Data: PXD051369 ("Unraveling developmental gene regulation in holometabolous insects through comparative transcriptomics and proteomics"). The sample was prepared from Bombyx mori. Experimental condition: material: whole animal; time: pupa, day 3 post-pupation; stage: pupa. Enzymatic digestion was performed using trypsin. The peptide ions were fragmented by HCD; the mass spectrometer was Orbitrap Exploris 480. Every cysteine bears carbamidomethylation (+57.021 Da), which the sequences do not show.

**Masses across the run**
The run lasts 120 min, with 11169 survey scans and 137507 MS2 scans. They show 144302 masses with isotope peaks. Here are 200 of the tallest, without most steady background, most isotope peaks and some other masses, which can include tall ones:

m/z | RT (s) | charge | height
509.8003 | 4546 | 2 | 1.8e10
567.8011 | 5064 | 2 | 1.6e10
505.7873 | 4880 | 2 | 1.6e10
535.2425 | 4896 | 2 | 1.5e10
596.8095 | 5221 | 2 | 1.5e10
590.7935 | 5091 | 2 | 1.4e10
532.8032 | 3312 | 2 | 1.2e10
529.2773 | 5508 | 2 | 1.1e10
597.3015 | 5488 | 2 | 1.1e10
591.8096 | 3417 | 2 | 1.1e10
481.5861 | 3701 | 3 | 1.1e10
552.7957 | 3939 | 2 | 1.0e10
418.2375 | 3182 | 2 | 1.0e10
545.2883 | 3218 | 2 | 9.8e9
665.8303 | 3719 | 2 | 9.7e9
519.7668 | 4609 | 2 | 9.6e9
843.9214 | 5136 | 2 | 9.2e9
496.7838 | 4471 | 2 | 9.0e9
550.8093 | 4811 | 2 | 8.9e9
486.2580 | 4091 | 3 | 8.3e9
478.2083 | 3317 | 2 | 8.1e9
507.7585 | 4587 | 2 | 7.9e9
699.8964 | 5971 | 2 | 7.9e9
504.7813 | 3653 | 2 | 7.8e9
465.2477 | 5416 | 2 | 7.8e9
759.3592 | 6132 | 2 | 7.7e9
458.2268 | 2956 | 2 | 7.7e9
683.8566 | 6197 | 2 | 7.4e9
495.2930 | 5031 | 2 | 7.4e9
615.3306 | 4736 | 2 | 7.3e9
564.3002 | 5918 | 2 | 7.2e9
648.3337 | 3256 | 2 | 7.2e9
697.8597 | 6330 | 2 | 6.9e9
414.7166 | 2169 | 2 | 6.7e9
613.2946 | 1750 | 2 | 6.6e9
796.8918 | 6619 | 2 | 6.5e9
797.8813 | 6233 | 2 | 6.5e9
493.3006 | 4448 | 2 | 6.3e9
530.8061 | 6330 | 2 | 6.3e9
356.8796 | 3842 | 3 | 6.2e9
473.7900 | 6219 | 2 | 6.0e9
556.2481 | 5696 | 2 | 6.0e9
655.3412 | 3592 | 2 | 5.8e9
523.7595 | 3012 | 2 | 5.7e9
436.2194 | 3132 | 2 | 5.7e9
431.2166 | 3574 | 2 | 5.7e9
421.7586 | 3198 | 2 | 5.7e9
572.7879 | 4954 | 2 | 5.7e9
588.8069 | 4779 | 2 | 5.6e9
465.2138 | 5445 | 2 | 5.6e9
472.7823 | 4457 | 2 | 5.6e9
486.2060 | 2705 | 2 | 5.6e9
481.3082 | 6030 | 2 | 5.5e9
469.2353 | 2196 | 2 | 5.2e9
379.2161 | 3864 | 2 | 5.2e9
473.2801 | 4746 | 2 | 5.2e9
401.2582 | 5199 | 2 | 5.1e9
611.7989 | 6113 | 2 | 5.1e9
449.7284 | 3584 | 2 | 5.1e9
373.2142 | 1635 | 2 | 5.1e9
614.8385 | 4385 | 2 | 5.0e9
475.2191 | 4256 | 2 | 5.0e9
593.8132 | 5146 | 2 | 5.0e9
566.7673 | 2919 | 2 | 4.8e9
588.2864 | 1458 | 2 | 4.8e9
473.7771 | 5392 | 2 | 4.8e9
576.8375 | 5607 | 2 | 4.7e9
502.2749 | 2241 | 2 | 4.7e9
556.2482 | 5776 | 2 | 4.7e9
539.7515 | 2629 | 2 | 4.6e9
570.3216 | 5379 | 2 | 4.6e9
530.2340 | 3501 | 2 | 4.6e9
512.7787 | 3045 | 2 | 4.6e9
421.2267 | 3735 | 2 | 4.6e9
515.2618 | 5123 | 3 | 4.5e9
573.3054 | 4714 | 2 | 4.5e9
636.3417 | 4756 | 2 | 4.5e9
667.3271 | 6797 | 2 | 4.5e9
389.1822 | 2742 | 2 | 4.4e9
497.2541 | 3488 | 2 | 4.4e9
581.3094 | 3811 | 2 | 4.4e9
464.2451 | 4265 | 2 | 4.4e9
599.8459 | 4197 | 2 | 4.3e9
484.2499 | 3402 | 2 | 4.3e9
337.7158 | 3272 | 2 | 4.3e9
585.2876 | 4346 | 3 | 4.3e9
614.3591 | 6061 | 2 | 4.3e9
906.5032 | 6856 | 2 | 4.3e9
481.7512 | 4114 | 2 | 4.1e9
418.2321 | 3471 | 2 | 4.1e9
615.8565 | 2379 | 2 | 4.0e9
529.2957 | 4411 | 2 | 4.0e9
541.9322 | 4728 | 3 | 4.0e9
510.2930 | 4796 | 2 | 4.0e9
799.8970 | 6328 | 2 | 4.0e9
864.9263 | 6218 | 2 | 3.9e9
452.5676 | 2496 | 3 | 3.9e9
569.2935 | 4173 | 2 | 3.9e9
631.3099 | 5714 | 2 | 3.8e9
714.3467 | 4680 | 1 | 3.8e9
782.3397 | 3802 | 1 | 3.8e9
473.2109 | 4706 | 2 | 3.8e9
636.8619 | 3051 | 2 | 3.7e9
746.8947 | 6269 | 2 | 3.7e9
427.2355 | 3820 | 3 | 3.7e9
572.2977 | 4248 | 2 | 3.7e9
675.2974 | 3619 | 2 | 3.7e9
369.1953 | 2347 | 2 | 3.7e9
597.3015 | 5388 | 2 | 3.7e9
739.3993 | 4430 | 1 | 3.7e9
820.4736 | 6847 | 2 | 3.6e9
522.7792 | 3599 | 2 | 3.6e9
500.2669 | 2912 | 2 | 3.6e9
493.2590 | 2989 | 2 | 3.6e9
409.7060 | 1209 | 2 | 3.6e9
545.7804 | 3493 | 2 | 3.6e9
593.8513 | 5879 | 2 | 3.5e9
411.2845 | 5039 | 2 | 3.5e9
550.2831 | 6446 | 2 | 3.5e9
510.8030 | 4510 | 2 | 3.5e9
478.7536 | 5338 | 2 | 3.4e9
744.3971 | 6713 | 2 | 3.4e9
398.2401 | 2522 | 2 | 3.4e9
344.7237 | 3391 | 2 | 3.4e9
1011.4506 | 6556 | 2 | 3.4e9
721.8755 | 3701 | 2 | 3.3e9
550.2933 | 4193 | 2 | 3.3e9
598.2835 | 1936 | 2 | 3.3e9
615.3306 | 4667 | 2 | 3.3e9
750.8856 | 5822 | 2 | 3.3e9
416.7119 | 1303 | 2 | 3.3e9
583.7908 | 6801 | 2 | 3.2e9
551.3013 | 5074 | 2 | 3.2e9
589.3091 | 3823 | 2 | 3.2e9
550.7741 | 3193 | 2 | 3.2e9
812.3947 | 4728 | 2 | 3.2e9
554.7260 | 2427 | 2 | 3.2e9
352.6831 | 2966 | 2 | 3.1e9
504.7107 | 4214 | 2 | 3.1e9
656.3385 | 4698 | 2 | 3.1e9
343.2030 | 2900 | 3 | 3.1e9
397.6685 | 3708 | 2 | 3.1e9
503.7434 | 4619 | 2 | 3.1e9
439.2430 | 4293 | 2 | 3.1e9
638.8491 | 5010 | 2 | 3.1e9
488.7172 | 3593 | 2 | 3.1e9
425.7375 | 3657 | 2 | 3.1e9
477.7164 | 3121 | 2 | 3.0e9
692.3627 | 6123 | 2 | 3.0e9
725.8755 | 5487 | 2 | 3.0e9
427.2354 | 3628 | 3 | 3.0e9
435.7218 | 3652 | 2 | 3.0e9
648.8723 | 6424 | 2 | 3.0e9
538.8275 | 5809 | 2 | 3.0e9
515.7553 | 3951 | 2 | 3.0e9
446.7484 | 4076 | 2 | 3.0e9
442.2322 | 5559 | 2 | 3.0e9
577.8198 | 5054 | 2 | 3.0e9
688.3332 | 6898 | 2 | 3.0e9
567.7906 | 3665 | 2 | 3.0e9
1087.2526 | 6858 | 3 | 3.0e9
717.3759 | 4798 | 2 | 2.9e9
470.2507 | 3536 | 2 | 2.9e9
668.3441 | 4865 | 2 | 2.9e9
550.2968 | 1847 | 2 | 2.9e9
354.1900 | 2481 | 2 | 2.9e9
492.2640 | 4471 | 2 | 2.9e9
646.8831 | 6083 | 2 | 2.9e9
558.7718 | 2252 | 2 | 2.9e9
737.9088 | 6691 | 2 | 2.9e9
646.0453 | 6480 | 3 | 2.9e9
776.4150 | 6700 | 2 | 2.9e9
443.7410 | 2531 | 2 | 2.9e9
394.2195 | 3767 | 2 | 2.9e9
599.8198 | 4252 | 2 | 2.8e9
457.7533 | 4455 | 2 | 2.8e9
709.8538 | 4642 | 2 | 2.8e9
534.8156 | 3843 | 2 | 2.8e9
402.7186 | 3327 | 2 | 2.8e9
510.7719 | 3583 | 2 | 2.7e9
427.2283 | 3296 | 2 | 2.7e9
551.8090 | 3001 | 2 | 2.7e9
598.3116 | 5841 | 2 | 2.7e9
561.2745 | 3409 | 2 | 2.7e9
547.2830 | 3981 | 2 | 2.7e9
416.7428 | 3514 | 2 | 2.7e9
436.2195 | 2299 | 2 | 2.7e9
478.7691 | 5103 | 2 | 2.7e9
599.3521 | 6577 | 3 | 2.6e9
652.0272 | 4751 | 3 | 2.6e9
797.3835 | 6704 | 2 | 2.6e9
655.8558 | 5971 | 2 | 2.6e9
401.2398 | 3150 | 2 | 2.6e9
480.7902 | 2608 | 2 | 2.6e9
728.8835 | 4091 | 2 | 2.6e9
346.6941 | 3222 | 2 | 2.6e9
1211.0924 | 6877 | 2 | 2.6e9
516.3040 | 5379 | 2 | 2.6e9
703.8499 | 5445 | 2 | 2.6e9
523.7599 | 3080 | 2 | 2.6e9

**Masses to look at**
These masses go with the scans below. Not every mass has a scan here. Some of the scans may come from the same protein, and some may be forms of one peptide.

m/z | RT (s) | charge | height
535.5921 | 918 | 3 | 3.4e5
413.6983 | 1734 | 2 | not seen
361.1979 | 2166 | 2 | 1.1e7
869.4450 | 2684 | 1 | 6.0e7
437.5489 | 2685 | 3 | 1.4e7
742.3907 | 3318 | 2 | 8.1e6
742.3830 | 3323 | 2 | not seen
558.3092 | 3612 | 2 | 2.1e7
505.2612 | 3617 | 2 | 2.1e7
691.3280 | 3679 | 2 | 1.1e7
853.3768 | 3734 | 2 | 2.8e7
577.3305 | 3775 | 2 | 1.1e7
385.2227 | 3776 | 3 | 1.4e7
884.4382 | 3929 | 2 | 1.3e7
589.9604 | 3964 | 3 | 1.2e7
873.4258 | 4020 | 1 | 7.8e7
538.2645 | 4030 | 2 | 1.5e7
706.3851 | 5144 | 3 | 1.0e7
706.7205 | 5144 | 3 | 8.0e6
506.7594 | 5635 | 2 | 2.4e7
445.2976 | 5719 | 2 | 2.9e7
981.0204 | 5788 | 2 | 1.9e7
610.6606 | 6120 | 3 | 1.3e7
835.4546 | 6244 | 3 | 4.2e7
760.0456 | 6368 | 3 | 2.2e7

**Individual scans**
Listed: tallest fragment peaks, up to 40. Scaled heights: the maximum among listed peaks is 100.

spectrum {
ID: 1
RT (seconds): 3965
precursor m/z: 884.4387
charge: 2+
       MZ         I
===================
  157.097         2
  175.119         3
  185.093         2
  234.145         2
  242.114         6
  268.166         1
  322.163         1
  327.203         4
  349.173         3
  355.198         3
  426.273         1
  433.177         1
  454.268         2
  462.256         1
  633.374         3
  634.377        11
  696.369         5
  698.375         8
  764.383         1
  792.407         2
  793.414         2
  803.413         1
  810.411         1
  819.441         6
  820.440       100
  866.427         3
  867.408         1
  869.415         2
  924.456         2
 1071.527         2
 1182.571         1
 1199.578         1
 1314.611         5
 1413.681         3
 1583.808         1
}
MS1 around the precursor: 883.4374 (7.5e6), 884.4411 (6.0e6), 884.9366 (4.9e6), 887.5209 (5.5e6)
Potential peptides:
1) SPGLVDQFNNPHIDSK | 99%
From: Nuclear pore protein (101742073, A0A8R1WQE3)
What each peak is:
- 157.10: a2
- 185.09: b2
- 234.15: y2
- 242.11: b3
- 268.17: PGL internal
- 327.20: a4
- 349.17: y3
- 355.20: b4
- 426.27: a5
- 454.27: b5
- 462.26: y4
- 696.37: y6
- 810.41: y7
- 924.46: y8
- 1071.53: y9
- 1199.58: y10
- 1314.61: y11
- 1413.68: y12

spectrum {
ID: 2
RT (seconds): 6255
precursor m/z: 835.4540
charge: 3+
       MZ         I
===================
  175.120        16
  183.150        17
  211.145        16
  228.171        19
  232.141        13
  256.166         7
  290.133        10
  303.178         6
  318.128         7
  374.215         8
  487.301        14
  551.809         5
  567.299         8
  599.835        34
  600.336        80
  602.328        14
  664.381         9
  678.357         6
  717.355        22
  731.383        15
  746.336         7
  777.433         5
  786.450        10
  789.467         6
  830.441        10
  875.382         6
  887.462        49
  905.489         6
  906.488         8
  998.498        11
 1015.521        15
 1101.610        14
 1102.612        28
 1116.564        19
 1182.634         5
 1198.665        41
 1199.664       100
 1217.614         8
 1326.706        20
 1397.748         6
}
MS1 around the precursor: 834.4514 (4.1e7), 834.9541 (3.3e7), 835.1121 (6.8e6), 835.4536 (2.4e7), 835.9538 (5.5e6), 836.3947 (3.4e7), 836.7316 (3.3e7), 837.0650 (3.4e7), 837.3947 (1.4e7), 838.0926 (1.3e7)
Potential peptides:
1) WMAPVSLAIHAPGADVTPTVNSIR as its M+1 isotope | 85%
From: Uncharacterized protein (A0A8R2HR02)
What each peak is:
- 175.12: y1
- 290.13: a2
- 318.13: b2
- 786.45: y7
- 1326.71: y13
- 1397.75: y14

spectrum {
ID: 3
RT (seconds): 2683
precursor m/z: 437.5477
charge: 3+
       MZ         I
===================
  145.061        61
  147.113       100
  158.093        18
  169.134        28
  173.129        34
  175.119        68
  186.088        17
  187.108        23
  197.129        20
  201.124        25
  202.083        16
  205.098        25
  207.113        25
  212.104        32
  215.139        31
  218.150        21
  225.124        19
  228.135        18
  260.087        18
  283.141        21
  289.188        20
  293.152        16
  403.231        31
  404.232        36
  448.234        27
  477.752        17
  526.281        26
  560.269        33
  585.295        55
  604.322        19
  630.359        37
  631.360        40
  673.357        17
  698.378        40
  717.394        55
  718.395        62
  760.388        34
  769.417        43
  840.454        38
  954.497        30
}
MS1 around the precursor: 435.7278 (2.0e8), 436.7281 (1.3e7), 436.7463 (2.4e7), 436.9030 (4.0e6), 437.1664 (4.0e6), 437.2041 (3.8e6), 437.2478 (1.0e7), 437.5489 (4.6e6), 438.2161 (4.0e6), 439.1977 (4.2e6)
Potential peptides:
1) SGDPNAALHCLR | 99%
From: Nuclear pore protein (101742073, A0A8R1WQE3)
What each peak is:
- 145.06: b2
- 158.09: y1-17
- 175.12: y1
- 260.09: b3
- 283.14: PNA internal
- 293.15: y4^2+
- 448.23: y3
- 477.75: y8^2+
- 526.28: y9^2+
- 585.30: y4
- 604.32: PNAALH internal
- 698.38: y5
- 769.42: y6
- 840.45: y7
- 954.50: y8

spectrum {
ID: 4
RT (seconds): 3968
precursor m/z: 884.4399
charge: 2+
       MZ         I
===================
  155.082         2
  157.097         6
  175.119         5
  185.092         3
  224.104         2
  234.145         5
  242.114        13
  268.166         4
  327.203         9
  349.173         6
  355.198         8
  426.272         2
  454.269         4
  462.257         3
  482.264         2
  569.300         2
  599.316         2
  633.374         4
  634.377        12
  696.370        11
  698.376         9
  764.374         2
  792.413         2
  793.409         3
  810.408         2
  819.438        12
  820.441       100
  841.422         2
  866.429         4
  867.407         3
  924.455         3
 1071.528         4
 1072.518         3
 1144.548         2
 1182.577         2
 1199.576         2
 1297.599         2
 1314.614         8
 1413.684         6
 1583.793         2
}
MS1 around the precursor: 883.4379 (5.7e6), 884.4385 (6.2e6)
Same precursor as scan 1 and at about the same time. Shared peaks include scan 1's y4, y6, y7, y8, y9, y10, y11 and y12.
Potential peptides:
1) SPGLVDQFNNPHIDSK | 99%
From: Nuclear pore protein (101742073, A0A8R1WQE3)
What each peak is:
- 157.10: a2
- 185.09: b2
- 224.10: b3-18
- 234.15: y2
- 242.11: b3
- 268.17: PGL internal
- 327.20: a4
- 349.17: y3
- 355.20: b4
- 426.27: a5
- 454.27: b5
- 462.26: y4
- 482.26: PGLVD internal
- 569.30: b6
- 599.32: y5
- 696.37: y6
- 810.41: y7
- 924.46: y8
- 1071.53: y9
- 1072.52: b10
- 1199.58: y10
- 1297.60: y11-17
- 1314.61: y11
- 1413.68: y12
- 1583.79: y14

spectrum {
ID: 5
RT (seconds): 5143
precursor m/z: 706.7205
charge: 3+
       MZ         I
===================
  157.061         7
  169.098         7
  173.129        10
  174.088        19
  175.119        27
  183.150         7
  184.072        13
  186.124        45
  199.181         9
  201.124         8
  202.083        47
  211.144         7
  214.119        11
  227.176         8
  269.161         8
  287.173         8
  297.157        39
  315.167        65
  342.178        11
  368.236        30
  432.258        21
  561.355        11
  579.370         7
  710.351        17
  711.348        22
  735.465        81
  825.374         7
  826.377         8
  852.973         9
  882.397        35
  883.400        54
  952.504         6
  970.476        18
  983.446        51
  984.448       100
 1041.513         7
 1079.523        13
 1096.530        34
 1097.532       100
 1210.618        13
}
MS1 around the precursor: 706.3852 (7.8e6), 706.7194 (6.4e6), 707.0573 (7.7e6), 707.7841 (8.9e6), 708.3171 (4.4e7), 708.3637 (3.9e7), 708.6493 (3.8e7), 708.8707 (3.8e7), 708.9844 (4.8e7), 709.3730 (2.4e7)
Potential peptides:
1) NVQAPLLSVDTEDPPPLRR as its M+1 isotope | 75%
From: Nuclear pore protein (101742073, A0A8R1WQE3), if the peptide is right
What each peak is:
- 175.12: y1
- 186.12: a2
- 214.12: b2
- 297.16: QAP internal
- 342.18: b3
- 368.24: y6^2+
- 561.36: PPPLR internal
- 735.47: y6
- 852.97: y15^2+

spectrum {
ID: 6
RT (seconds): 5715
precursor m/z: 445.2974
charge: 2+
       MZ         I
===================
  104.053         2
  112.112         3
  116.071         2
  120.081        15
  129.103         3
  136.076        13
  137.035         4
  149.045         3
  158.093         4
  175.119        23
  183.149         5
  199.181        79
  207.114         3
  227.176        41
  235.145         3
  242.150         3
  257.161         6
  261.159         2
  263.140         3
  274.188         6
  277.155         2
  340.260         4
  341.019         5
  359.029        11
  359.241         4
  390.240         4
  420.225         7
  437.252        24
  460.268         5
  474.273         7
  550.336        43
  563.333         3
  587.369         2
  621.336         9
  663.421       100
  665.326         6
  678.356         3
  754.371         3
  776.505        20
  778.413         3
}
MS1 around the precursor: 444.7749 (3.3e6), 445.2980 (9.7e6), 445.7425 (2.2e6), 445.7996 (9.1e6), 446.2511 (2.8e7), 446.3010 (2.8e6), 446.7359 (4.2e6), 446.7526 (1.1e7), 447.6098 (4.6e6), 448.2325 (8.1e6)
Potential peptides:
1) LLLLYVR | 99%
From: Nuclear pore protein (101742073, A0A8R1WQE3)
What each peak is:
- 136.08: imm Y
- 158.09: y1-17
- 175.12: y1
- 199.18: a2
- 227.18: b2
- 235.15: YV-28 internal
- 257.16: y2-17
- 263.14: YV internal
- 274.19: y2
- 277.16: LY internal
- 340.26: b3
- 390.24: LLY internal
- 420.23: y3-17
- 437.25: y3
- 550.34: y4
- 663.42: y5
- 776.51: y6

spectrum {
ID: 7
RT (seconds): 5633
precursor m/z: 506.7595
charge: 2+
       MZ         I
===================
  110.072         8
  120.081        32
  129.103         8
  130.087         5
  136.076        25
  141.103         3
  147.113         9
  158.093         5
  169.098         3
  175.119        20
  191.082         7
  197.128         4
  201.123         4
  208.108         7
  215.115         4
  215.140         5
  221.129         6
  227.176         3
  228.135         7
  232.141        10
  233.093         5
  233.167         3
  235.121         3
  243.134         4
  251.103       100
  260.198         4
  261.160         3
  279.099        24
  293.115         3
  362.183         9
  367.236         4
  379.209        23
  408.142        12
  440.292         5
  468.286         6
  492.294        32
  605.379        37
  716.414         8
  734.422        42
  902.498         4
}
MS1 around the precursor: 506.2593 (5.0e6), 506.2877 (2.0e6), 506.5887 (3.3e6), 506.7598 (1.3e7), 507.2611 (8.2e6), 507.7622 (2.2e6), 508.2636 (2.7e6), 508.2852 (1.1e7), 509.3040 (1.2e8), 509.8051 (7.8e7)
Potential peptides:
1) DYELLFGR | 99%
From: Nuclear pore protein (101742073, A0A8R1WQE3)
What each peak is:
- 120.08: imm F
- 136.08: imm Y
- 158.09: y1-17
- 175.12: y1
- 215.12: y2-17
- 215.14: EL-28 internal
- 227.18: LL internal
- 232.14: y2
- 233.17: LF-28 internal
- 243.13: EL internal
- 251.10: a2
- 261.16: LF internal
- 279.10: b2
- 293.12: YE internal
- 362.18: y3-17
- 379.21: y3
- 408.14: b3
- 492.29: y4
- 605.38: y5
- 716.41: y6-18
- 734.42: y6

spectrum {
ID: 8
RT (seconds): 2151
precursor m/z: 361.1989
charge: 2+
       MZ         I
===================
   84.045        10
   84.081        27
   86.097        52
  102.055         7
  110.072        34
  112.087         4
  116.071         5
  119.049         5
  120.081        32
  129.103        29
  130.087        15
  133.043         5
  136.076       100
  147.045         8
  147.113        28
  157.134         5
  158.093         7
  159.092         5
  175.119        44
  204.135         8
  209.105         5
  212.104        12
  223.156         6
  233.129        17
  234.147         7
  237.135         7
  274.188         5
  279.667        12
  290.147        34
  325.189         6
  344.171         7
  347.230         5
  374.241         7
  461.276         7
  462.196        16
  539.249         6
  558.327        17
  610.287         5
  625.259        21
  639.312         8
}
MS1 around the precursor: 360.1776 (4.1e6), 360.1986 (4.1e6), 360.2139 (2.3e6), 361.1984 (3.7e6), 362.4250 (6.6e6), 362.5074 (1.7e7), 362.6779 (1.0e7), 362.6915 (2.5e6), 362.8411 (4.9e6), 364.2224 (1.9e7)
Potential peptides:
1) YPGSGLK | 95%
From: Thioredoxin domain-containing protein (A0A8R2AM58)
What each peak is:
- 84.08: imm K-17
- 86.10: imm L/I
- 129.10: y1-18
- 130.09: y1-17
- 136.08: imm Y
- 147.11: y1
- 233.13: a2
- 279.67: y6^2+
- 461.28: y5
- 462.20: b5
- 558.33: y6

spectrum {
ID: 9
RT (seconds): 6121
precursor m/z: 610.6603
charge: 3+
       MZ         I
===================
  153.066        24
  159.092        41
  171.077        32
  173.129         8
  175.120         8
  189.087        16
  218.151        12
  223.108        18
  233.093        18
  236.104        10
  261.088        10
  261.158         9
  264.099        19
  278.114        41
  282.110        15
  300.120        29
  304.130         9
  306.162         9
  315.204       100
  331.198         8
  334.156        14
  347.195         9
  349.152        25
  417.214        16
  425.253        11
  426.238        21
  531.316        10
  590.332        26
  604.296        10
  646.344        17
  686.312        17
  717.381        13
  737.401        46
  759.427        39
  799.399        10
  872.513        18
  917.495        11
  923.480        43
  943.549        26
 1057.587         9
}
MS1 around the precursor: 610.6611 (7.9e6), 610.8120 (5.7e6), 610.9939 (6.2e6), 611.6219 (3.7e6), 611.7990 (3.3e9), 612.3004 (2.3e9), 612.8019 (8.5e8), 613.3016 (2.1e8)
Potential peptides:
1) NEKENAILSLIDEVNK as its M+1 isotope | 85%
From: Nuclear pore protein (101742073, A0A8R1WQE3)
What each peak is:
- 261.16: y2
- 604.30: y5
- 686.31: b6
- 717.38: y6
- 799.40: b7
- 917.50: y8

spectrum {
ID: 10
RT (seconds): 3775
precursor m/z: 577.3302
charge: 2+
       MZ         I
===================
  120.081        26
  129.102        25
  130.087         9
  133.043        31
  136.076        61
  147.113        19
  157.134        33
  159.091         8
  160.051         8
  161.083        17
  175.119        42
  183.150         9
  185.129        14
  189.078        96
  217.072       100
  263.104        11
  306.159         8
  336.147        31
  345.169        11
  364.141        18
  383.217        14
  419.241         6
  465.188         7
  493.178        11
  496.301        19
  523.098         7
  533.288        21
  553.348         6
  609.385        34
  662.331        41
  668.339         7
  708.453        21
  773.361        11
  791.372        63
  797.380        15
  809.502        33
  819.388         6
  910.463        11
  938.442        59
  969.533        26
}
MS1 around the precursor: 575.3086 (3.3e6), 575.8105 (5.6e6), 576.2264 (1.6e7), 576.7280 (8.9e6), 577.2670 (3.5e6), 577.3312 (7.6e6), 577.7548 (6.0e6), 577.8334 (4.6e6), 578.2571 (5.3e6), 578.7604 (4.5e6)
Potential peptides:
1) ALCTVLLAHR | 99%
From: Nuclear pore protein (101742073, A0A8R1WQE3)
What each peak is:
- 133.04: imm C(cam)
- 157.13: a2
- 175.12: y1
- 185.13: b2
- 383.22: y3
- 496.30: y4
- 609.39: y5
- 708.45: y6
- 809.50: y7
- 969.53: y8

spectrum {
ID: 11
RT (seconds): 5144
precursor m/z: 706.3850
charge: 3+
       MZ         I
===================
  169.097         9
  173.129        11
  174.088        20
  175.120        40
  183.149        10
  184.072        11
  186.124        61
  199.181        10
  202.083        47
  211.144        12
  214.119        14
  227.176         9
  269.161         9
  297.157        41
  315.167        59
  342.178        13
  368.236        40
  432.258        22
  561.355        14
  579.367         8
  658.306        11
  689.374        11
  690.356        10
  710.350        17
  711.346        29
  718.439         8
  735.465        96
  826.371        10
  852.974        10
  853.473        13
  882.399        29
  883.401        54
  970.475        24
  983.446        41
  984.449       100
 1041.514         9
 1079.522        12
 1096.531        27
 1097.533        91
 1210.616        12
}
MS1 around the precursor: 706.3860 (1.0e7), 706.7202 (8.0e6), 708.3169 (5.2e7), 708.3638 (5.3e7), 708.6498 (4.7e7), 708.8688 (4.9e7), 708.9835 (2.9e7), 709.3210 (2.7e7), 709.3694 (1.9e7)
Potential peptides:
1) NVQAPLLSVDTEDPPPLRR | 80%
From: Nuclear pore protein (101742073, A0A8R1WQE3), if the peptide is right
What each peak is:
- 175.12: y1
- 186.12: a2
- 214.12: b2
- 297.16: QAP internal
- 342.18: b3
- 368.24: y6^2+
- 561.36: PPPLR internal
- 735.47: y6
- 852.97: y15^2+
- 853.47: y15^2+ 13C

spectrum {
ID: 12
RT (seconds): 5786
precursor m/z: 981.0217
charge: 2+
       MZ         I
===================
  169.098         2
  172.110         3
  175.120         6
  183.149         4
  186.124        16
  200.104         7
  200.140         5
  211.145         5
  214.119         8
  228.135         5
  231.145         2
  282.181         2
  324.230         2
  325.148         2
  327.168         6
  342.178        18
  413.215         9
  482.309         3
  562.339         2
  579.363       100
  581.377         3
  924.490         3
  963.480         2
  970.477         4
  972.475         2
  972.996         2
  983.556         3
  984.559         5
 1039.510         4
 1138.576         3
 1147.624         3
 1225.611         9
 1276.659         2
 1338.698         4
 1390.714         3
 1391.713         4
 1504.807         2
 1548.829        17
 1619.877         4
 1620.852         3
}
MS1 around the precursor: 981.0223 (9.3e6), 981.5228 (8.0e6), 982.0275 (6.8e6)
Potential peptides:
1) NVQAPLLSVDTEDPPPLR | 99%
From: Nuclear pore protein (101742073, A0A8R1WQE3)
What each peak is:
- 169.10: AP internal
- 172.11: QA-28 internal
- 175.12: y1
- 183.15: PL-28 internal
- 186.12: a2
- 200.10: QA internal
- 200.14: VQ-28 internal
- 211.15: PL internal
- 214.12: b2
- 228.14: VQ internal
- 282.18: APL internal
- 324.23: PLL internal
- 325.15: b3-17
- 342.18: b3
- 413.22: b4
- 482.31: y4
- 562.34: y5-17
- 579.36: y5
- 1039.51: y9
- 1138.58: y10
- 1225.61: y11
- 1338.70: y12
- 1548.83: y14
- 1619.88: y15

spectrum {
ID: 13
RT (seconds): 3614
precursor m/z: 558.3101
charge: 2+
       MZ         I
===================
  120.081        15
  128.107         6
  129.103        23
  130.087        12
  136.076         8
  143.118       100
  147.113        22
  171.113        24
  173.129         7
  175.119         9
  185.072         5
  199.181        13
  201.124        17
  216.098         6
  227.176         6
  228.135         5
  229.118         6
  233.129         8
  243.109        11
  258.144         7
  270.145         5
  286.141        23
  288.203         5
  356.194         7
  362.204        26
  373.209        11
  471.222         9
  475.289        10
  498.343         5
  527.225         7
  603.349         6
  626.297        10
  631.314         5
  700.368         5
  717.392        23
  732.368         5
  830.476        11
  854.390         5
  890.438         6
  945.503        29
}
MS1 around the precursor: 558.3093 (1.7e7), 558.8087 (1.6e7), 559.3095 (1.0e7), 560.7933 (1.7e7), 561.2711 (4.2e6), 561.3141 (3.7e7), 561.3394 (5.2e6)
Potential peptides:
1) GIDLNQISQK | 99%
From: Nuclear pore protein (101742073, A0A8R1WQE3)
What each peak is:
- 129.10: y1-18
- 130.09: y1-17
- 143.12: a2
- 147.11: y1
- 171.11: b2
- 173.13: IS-28 internal
- 201.12: IS internal
- 216.10: SQ internal
- 228.14: LN internal
- 229.12: ID internal
- 243.11: NQ internal
- 258.14: a3
- 286.14: b3
- 356.19: LNQ internal
- 362.20: y3
- 471.22: DLNQ internal
- 475.29: y4
- 603.35: y5
- 700.37: y6-17
- 717.39: y6
- 830.48: y7
- 945.50: y8

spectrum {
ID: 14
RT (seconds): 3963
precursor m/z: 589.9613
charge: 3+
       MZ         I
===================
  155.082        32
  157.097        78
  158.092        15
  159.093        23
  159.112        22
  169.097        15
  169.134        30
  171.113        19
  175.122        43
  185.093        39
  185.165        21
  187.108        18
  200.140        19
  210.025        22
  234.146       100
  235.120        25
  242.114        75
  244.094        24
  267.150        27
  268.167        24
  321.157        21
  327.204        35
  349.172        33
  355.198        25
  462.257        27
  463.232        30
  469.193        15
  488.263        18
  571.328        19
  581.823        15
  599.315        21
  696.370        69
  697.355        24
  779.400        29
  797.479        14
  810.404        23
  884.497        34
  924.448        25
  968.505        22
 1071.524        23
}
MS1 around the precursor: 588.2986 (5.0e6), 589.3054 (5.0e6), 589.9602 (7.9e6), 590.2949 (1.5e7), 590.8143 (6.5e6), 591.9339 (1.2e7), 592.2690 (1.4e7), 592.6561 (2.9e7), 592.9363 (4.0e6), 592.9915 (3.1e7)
The same neutral mass as scan 1, in a different charge state and at about the same time. Shared peaks include scan 1's b3, b4, y2, y3, y4, y6, y8 and y9.
Potential peptides:
1) SPGLVDQFNNPHIDSK | 99%
From: Nuclear pore protein (101742073, A0A8R1WQE3)
What each peak is:
- 155.08: PG internal
- 157.10: a2
- 171.11: GL internal
- 185.09: b2
- 234.15: y2
- 235.12: PH internal
- 242.11: b3
- 244.09: DQ internal
- 268.17: PGL internal
- 327.20: a4
- 349.17: y3
- 355.20: b4
- 462.26: y4
- 463.23: PHID internal
- 599.32: y5
- 696.37: y6
- 697.36: b7
- 924.45: y8
- 1071.52: y9

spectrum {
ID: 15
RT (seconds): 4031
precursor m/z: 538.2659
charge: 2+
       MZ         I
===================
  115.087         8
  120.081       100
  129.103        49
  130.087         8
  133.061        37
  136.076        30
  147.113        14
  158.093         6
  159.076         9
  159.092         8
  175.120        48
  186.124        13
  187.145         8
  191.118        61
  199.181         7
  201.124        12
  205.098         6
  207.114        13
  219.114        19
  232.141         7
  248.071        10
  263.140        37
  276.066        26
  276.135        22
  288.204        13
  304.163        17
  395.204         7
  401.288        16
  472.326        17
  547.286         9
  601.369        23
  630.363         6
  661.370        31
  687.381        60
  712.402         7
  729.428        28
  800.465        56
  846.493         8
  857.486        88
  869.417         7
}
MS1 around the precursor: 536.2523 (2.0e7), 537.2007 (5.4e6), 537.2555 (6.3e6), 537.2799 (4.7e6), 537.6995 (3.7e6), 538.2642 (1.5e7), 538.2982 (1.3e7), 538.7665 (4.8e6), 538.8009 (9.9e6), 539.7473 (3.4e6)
Potential peptides:
1) DCLGNDLIR | 99%
From: Uncharacterized protein (A0A8R2HR02)
What each peak is:
- 158.09: y1-17
- 175.12: y1
- 248.07: a2
- 276.07: b2
- 288.20: y2
- 401.29: y3
- 630.36: y5
- 687.38: y6
- 800.47: y7

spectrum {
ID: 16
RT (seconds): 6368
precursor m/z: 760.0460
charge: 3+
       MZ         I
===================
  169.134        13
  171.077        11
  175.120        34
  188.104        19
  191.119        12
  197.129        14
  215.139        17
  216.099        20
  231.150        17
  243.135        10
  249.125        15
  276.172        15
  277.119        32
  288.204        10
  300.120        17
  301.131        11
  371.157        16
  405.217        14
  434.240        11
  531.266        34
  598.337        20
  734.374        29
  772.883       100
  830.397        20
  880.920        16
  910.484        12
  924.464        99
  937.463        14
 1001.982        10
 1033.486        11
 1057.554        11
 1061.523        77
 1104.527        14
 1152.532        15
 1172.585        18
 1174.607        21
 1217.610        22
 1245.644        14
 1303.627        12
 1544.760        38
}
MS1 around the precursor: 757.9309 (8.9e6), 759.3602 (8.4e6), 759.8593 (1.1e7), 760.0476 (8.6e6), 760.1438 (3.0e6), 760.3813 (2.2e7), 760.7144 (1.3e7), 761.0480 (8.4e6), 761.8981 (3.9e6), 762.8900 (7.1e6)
Potential peptides:
1) KFELTDPSDALHYYYFLR | 99%
From: Nuclear pore protein (101742073, A0A8R1WQE3)
What each peak is:
- 175.12: y1
- 197.13: LT-18 internal
- 215.14: LT internal
- 243.14: EL internal
- 249.13: FE-28 internal
- 276.17: b2
- 277.12: FE internal
- 288.20: y2
- 300.12: DPS internal
- 301.13: HY internal
- 371.16: PSDA internal
- 405.22: b3
- 531.27: y7^2+
- 598.34: y4
- 734.37: b6
- 772.88: y12^2+
- 830.40: y13^2+
- 880.92: y14^2+
- 924.46: y6
- 937.46: y15^2+
- 1001.98: y16^2+
- 1033.49: b9
- 1061.52: y7
- 1104.53: b10
- 1174.61: y8
- 1217.61: b11
- 1245.64: y9
- 1544.76: y12

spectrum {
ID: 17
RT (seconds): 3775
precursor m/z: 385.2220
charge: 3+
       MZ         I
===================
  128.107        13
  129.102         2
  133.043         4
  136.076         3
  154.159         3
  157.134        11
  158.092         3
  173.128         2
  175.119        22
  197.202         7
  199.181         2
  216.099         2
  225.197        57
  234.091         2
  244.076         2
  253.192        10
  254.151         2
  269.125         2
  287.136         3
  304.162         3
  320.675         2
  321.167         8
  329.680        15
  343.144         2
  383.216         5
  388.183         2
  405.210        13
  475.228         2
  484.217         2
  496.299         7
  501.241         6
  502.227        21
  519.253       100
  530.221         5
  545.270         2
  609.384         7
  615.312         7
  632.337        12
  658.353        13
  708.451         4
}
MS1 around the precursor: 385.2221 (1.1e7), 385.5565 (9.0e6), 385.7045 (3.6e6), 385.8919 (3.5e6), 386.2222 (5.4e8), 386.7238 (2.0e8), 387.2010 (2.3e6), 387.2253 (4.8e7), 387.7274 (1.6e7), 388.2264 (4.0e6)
Same neutral mass as scan 10, in a different charge state and at about the same time. Recurring here: that scan's y1, y3, y4, y5 and y6.
Potential peptides:
1) ALCTVLLAHR | 99%
From: Nuclear pore protein (101742073, A0A8R1WQE3)
What each peak is:
- 133.04: imm C(cam)
- 157.13: a2
- 158.09: y1-17
- 175.12: y1
- 383.22: y3
- 496.30: y4
- 545.27: b5
- 609.38: y5
- 658.35: b6
- 708.45: y6

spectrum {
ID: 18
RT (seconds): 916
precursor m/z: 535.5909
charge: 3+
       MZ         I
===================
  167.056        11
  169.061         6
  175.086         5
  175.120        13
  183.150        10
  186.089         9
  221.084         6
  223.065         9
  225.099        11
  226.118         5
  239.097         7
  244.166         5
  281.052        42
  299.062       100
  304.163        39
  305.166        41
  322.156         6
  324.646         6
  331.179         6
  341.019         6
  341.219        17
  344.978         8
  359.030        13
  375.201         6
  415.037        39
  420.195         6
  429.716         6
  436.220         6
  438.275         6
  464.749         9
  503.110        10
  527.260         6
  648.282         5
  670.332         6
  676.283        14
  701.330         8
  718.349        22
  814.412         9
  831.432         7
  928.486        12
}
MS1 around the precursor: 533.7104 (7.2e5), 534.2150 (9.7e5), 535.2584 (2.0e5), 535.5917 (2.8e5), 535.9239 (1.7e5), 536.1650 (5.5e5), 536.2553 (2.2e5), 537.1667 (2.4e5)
Potential peptides:
1) ANEHSHPLSQQNNK as its M+1 isotope | 90%
From: Nuclear pore protein (101742073, A0A8R1WQE3)
What each peak is:
- 169.06: b2-17
- 186.09: b2
- 375.20: y3
- 464.75: y8^2+
- 676.28: b6
- 701.33: y6-17
- 718.35: y6
- 814.41: y7-17
- 831.43: y7
- 928.49: y8

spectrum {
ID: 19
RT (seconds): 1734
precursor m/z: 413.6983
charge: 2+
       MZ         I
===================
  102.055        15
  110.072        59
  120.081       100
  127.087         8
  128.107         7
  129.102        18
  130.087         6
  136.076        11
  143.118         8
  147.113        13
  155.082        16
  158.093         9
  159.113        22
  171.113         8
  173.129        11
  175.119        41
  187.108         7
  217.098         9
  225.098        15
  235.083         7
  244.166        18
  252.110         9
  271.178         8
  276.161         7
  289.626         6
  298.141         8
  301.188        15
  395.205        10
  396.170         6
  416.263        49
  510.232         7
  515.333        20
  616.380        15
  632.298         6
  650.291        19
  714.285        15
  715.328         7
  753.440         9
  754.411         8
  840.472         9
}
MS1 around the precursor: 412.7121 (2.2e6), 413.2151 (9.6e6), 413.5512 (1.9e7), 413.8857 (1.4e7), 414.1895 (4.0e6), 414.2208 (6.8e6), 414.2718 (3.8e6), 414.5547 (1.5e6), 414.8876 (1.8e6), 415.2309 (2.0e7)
Potential peptides: not identified

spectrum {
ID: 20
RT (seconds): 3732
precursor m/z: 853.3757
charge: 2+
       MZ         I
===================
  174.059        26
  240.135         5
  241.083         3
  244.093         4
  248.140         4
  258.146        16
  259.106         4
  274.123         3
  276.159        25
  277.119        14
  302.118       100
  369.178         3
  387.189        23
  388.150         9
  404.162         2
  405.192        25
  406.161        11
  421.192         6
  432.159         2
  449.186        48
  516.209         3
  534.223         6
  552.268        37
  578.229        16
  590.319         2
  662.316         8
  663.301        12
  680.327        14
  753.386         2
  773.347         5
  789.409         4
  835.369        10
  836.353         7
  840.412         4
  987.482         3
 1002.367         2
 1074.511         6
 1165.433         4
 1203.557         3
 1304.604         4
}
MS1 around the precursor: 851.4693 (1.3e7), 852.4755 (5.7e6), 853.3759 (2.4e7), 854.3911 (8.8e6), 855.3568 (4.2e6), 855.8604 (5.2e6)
Potential peptides:
1) SANETESFSYSDLQK | 90%
From: Nuclear pore protein (101742073, A0A8R1WQE3)
What each peak is:
- 258.15: y2-17
- 590.32: y5
- 753.39: y6
- 840.41: y7
- 987.48: y8
- 1074.51: y9
- 1203.56: y10
- 1304.60: y11

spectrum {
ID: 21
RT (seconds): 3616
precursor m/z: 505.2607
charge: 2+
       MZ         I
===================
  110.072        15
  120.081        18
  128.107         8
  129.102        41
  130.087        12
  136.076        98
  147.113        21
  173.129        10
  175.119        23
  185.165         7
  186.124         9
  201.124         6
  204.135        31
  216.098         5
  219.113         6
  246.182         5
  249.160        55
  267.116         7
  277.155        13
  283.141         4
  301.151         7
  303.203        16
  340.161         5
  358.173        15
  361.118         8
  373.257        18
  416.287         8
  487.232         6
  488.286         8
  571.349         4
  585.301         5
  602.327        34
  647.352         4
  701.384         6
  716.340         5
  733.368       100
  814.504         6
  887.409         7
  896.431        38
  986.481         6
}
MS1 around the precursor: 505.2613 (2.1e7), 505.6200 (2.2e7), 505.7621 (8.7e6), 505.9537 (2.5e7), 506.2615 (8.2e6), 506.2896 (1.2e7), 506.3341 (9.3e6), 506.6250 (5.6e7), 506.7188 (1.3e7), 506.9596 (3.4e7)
Potential peptides:
1) LYMNDVVR | 99%
From: Nuclear pore protein (101742073, A0A8R1WQE3)
What each peak is:
- 136.08: imm Y
- 175.12: y1
- 249.16: a2
- 277.16: b2
- 361.12: MND internal
- 373.26: y3
- 488.29: y4
- 585.30: y5-17
- 602.33: y5
- 716.34: y6-17
- 733.37: y6
- 896.43: y7
Apparently also in the isolation window: LSQDEKADLVIVGK (3+, m/z 505.62): y1 147.11, b2 201.12, y2 204.14, y3 303.20, y4 416.29, y8 814.50, b8 887.41

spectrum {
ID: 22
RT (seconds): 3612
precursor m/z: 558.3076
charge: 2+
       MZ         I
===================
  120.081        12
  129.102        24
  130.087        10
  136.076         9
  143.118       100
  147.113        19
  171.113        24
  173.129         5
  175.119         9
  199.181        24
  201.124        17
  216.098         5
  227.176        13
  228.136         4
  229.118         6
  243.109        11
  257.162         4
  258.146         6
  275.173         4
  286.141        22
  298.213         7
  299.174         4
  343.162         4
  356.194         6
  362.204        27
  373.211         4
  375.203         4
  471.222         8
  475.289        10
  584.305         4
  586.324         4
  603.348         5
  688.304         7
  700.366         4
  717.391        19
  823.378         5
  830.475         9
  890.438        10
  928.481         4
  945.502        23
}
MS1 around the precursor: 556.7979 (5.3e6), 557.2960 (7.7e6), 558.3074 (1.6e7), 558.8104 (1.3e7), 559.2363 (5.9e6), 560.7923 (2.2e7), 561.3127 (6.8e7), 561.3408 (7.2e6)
Same precursor as scan 13 and at about the same time. Recurring here: scan 13's b3, y1, y3, y4, y5, y6, y7 and y8.
Potential peptides:
1) GIDLNQISQK | 99%
From: Nuclear pore protein (101742073, A0A8R1WQE3)
What each peak is:
- 129.10: y1-18
- 130.09: y1-17
- 143.12: a2
- 147.11: y1
- 171.11: b2
- 173.13: IS-28 internal
- 201.12: IS internal
- 216.10: SQ internal
- 228.14: LN internal
- 229.12: ID internal
- 243.11: NQ internal
- 257.16: y2-18
- 258.15: a3
- 275.17: y2
- 286.14: b3
- 343.16: DLN internal
- 356.19: LNQ internal
- 362.20: y3
- 471.22: DLNQ internal
- 475.29: y4
- 586.32: y5-17
- 603.35: y5
- 700.37: y6-17
- 717.39: y6
- 830.48: y7
- 928.48: y8-17
- 945.50: y8

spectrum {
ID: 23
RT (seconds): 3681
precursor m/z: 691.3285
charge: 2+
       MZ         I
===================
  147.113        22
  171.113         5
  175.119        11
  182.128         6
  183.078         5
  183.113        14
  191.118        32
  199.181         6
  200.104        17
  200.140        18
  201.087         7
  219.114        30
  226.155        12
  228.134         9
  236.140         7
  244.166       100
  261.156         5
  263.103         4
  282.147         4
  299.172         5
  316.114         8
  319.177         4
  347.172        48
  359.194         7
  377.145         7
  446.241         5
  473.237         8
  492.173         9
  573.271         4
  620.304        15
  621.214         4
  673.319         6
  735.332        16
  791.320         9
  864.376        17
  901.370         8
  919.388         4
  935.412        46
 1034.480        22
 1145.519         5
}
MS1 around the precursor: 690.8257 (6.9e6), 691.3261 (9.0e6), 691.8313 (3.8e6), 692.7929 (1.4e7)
Potential peptides:
1) FAQVAEDFNDPK as its M+1 isotope | 99%
From: Nuclear pore protein (101742073, A0A8R1WQE3)
What each peak is:
- 147.11: y1
- 171.11: VA internal
- 183.08: AE-18 internal
- 191.12: a2
- 200.10: AQ internal
- 200.14: QV-28 internal
- 201.09: AE internal
- 219.11: b2
- 226.16: y2-18
- 228.13: QV internal
- 244.17: y2
- 263.10: DF internal
- 299.17: AQV internal
- 316.11: AED internal
- 319.18: a3
- 347.17: b3
- 359.19: y3
- 377.15: DFN internal
- 446.24: b4
- 473.24: y4
- 492.17: DFND internal
- 620.30: y5
- 735.33: y6
- 864.38: y7
- 935.41: y8
- 1034.48: y9
- 1145.52: y10-17

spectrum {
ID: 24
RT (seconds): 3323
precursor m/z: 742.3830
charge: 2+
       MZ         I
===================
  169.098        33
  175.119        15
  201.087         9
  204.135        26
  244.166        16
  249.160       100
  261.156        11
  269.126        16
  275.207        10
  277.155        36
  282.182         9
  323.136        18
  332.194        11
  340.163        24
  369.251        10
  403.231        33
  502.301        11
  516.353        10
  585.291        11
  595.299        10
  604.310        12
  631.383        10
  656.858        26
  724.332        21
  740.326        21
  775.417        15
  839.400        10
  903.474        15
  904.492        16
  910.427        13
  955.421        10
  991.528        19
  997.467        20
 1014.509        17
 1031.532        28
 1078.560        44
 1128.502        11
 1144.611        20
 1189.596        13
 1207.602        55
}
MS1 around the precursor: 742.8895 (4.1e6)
Potential peptides:
1) GNPAIQQCLVAQGK | 90%
From: Nuclear pore protein (101742073, A0A8R1WQE3)
What each peak is:
- 204.14: y2
- 269.13: b3
- 282.18: PAI internal
- 323.14: b4-17
- 332.19: y3
- 340.16: b4
- 403.23: y4
- 502.30: y5
- 656.86: y12^2+
- 775.42: y7
- 903.47: y8
- 1014.51: y9-17
- 1031.53: y9
- 1144.61: y10
Apparently also in the isolation window: YLESSCLDQLKK (2+, m/z 742.38): y2 275.21, b2 277.16, y4 516.35, y5 631.38, y7 904.49, y8 991.53, y9 1078.56, y10 1207.60

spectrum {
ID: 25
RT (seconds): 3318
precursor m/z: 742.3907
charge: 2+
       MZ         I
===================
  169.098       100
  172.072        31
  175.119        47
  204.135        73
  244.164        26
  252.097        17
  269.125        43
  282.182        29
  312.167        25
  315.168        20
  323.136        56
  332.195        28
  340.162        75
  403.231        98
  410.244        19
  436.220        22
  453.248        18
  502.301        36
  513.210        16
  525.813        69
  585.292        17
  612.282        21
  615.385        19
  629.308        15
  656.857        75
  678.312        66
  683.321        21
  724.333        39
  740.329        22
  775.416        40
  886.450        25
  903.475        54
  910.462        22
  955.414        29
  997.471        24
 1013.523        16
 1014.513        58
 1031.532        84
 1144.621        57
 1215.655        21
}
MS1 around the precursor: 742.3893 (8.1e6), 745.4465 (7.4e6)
Same precursor as scan 24 and at about the same time. Recurring here: that scan's y3, y4, y5, y7, y8, y9, y10 and y12^2+.
Potential peptides:
1) GNPAIQQCLVAQGK | 99%
From: Nuclear pore protein (101742073, A0A8R1WQE3)
What each peak is:
- 169.10: PA internal
- 172.07: b2
- 204.14: y2
- 252.10: b3-17
- 269.13: b3
- 282.18: PAI internal
- 312.17: a4
- 315.17: y3-17
- 323.14: b4-17
- 332.20: y3
- 340.16: b4
- 403.23: y4
- 410.24: PAIQ internal
- 436.22: b5-17
- 453.25: b5
- 502.30: y5
- 615.39: y6
- 656.86: y12^2+
- 775.42: y7
- 886.45: y8-17
- 903.48: y8
- 1014.51: y9-17
- 1031.53: y9
- 1144.62: y10
- 1215.66: y11

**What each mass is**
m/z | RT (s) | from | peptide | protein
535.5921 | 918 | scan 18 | ANEHSHPLSQQNNK as its M+1 isotope | Nuclear pore protein (A0A8R1WQE3)
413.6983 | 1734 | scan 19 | unlabelled | -
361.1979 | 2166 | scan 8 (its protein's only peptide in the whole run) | YPGSGLK | Thioredoxin domain-containing protein (A0A8R2AM58) (rests on one peptide)
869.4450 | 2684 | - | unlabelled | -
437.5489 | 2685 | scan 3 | SGDPNAALHCLR | Nuclear pore protein (A0A8R1WQE3)
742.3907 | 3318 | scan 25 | GNPAIQQCLVAQGK | Nuclear pore protein (A0A8R1WQE3)
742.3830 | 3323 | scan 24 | GNPAIQQCLVAQGK | Nuclear pore protein (A0A8R1WQE3)
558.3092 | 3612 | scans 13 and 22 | GIDLNQISQK | Nuclear pore protein (A0A8R1WQE3)
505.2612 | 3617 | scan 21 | LYMNDVVR | Nuclear pore protein (A0A8R1WQE3)
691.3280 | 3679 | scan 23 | FAQVAEDFNDPK as its M+1 isotope | Nuclear pore protein (A0A8R1WQE3)
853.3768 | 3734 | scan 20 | SANETESFSYSDLQK | Nuclear pore protein (A0A8R1WQE3)
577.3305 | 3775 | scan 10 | ALCTVLLAHR | Nuclear pore protein (A0A8R1WQE3)
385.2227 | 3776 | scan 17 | ALCTVLLAHR | Nuclear pore protein (A0A8R1WQE3)
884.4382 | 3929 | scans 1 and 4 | SPGLVDQFNNPHIDSK | Nuclear pore protein (A0A8R1WQE3)
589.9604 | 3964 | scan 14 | SPGLVDQFNNPHIDSK | Nuclear pore protein (A0A8R1WQE3)
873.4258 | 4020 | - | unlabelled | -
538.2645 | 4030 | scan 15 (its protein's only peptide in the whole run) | DCLGNDLIR | Uncharacterized protein (A0A8R2HR02) (rests on one peptide)
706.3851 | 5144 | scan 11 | NVQAPLLSVDTEDPPPLRR (uncertain) | Nuclear pore protein (A0A8R1WQE3), if the peptide is right
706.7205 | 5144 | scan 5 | NVQAPLLSVDTEDPPPLRR as its M+1 isotope (uncertain) | Nuclear pore protein (A0A8R1WQE3), if the peptide is right
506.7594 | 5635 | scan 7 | DYELLFGR | Nuclear pore protein (A0A8R1WQE3)
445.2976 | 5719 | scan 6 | LLLLYVR | Nuclear pore protein (A0A8R1WQE3)
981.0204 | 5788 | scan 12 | NVQAPLLSVDTEDPPPLR | Nuclear pore protein (A0A8R1WQE3)
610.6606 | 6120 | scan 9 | NEKENAILSLIDEVNK as its M+1 isotope | Nuclear pore protein (A0A8R1WQE3)
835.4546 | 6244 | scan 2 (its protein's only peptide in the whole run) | WMAPVSLAIHAPGADVTPTVNSIR as its M+1 isotope | Uncharacterized protein (A0A8R2HR02) (rests on one peptide)
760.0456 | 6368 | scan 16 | KFELTDPSDALHYYYFLR | Nuclear pore protein (A0A8R1WQE3)

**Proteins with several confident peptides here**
- Scans 1, 3, 4, 6, 7, 9, 10, 12, 13, 14, 16, 17, 18, 20, 21, 22, 23, 24 and 25: 14 peptides of Nuclear pore protein (101742073, A0A8R1WQE3). These scans cover residues 65-74, 101-116, 208-219, 247-260, 269-276, 330-341, 427-441, 506-523, 530-554, 578-585, 594-609, 754-763 and 768-781 of its 820 residues. Scans 5 and 11 may belong here too.
- Scans 2 and 15: 2 peptides of Uncharacterized protein (A0A8R2HR02). These scans cover residues 198-221 and 225-233 of its 506 residues.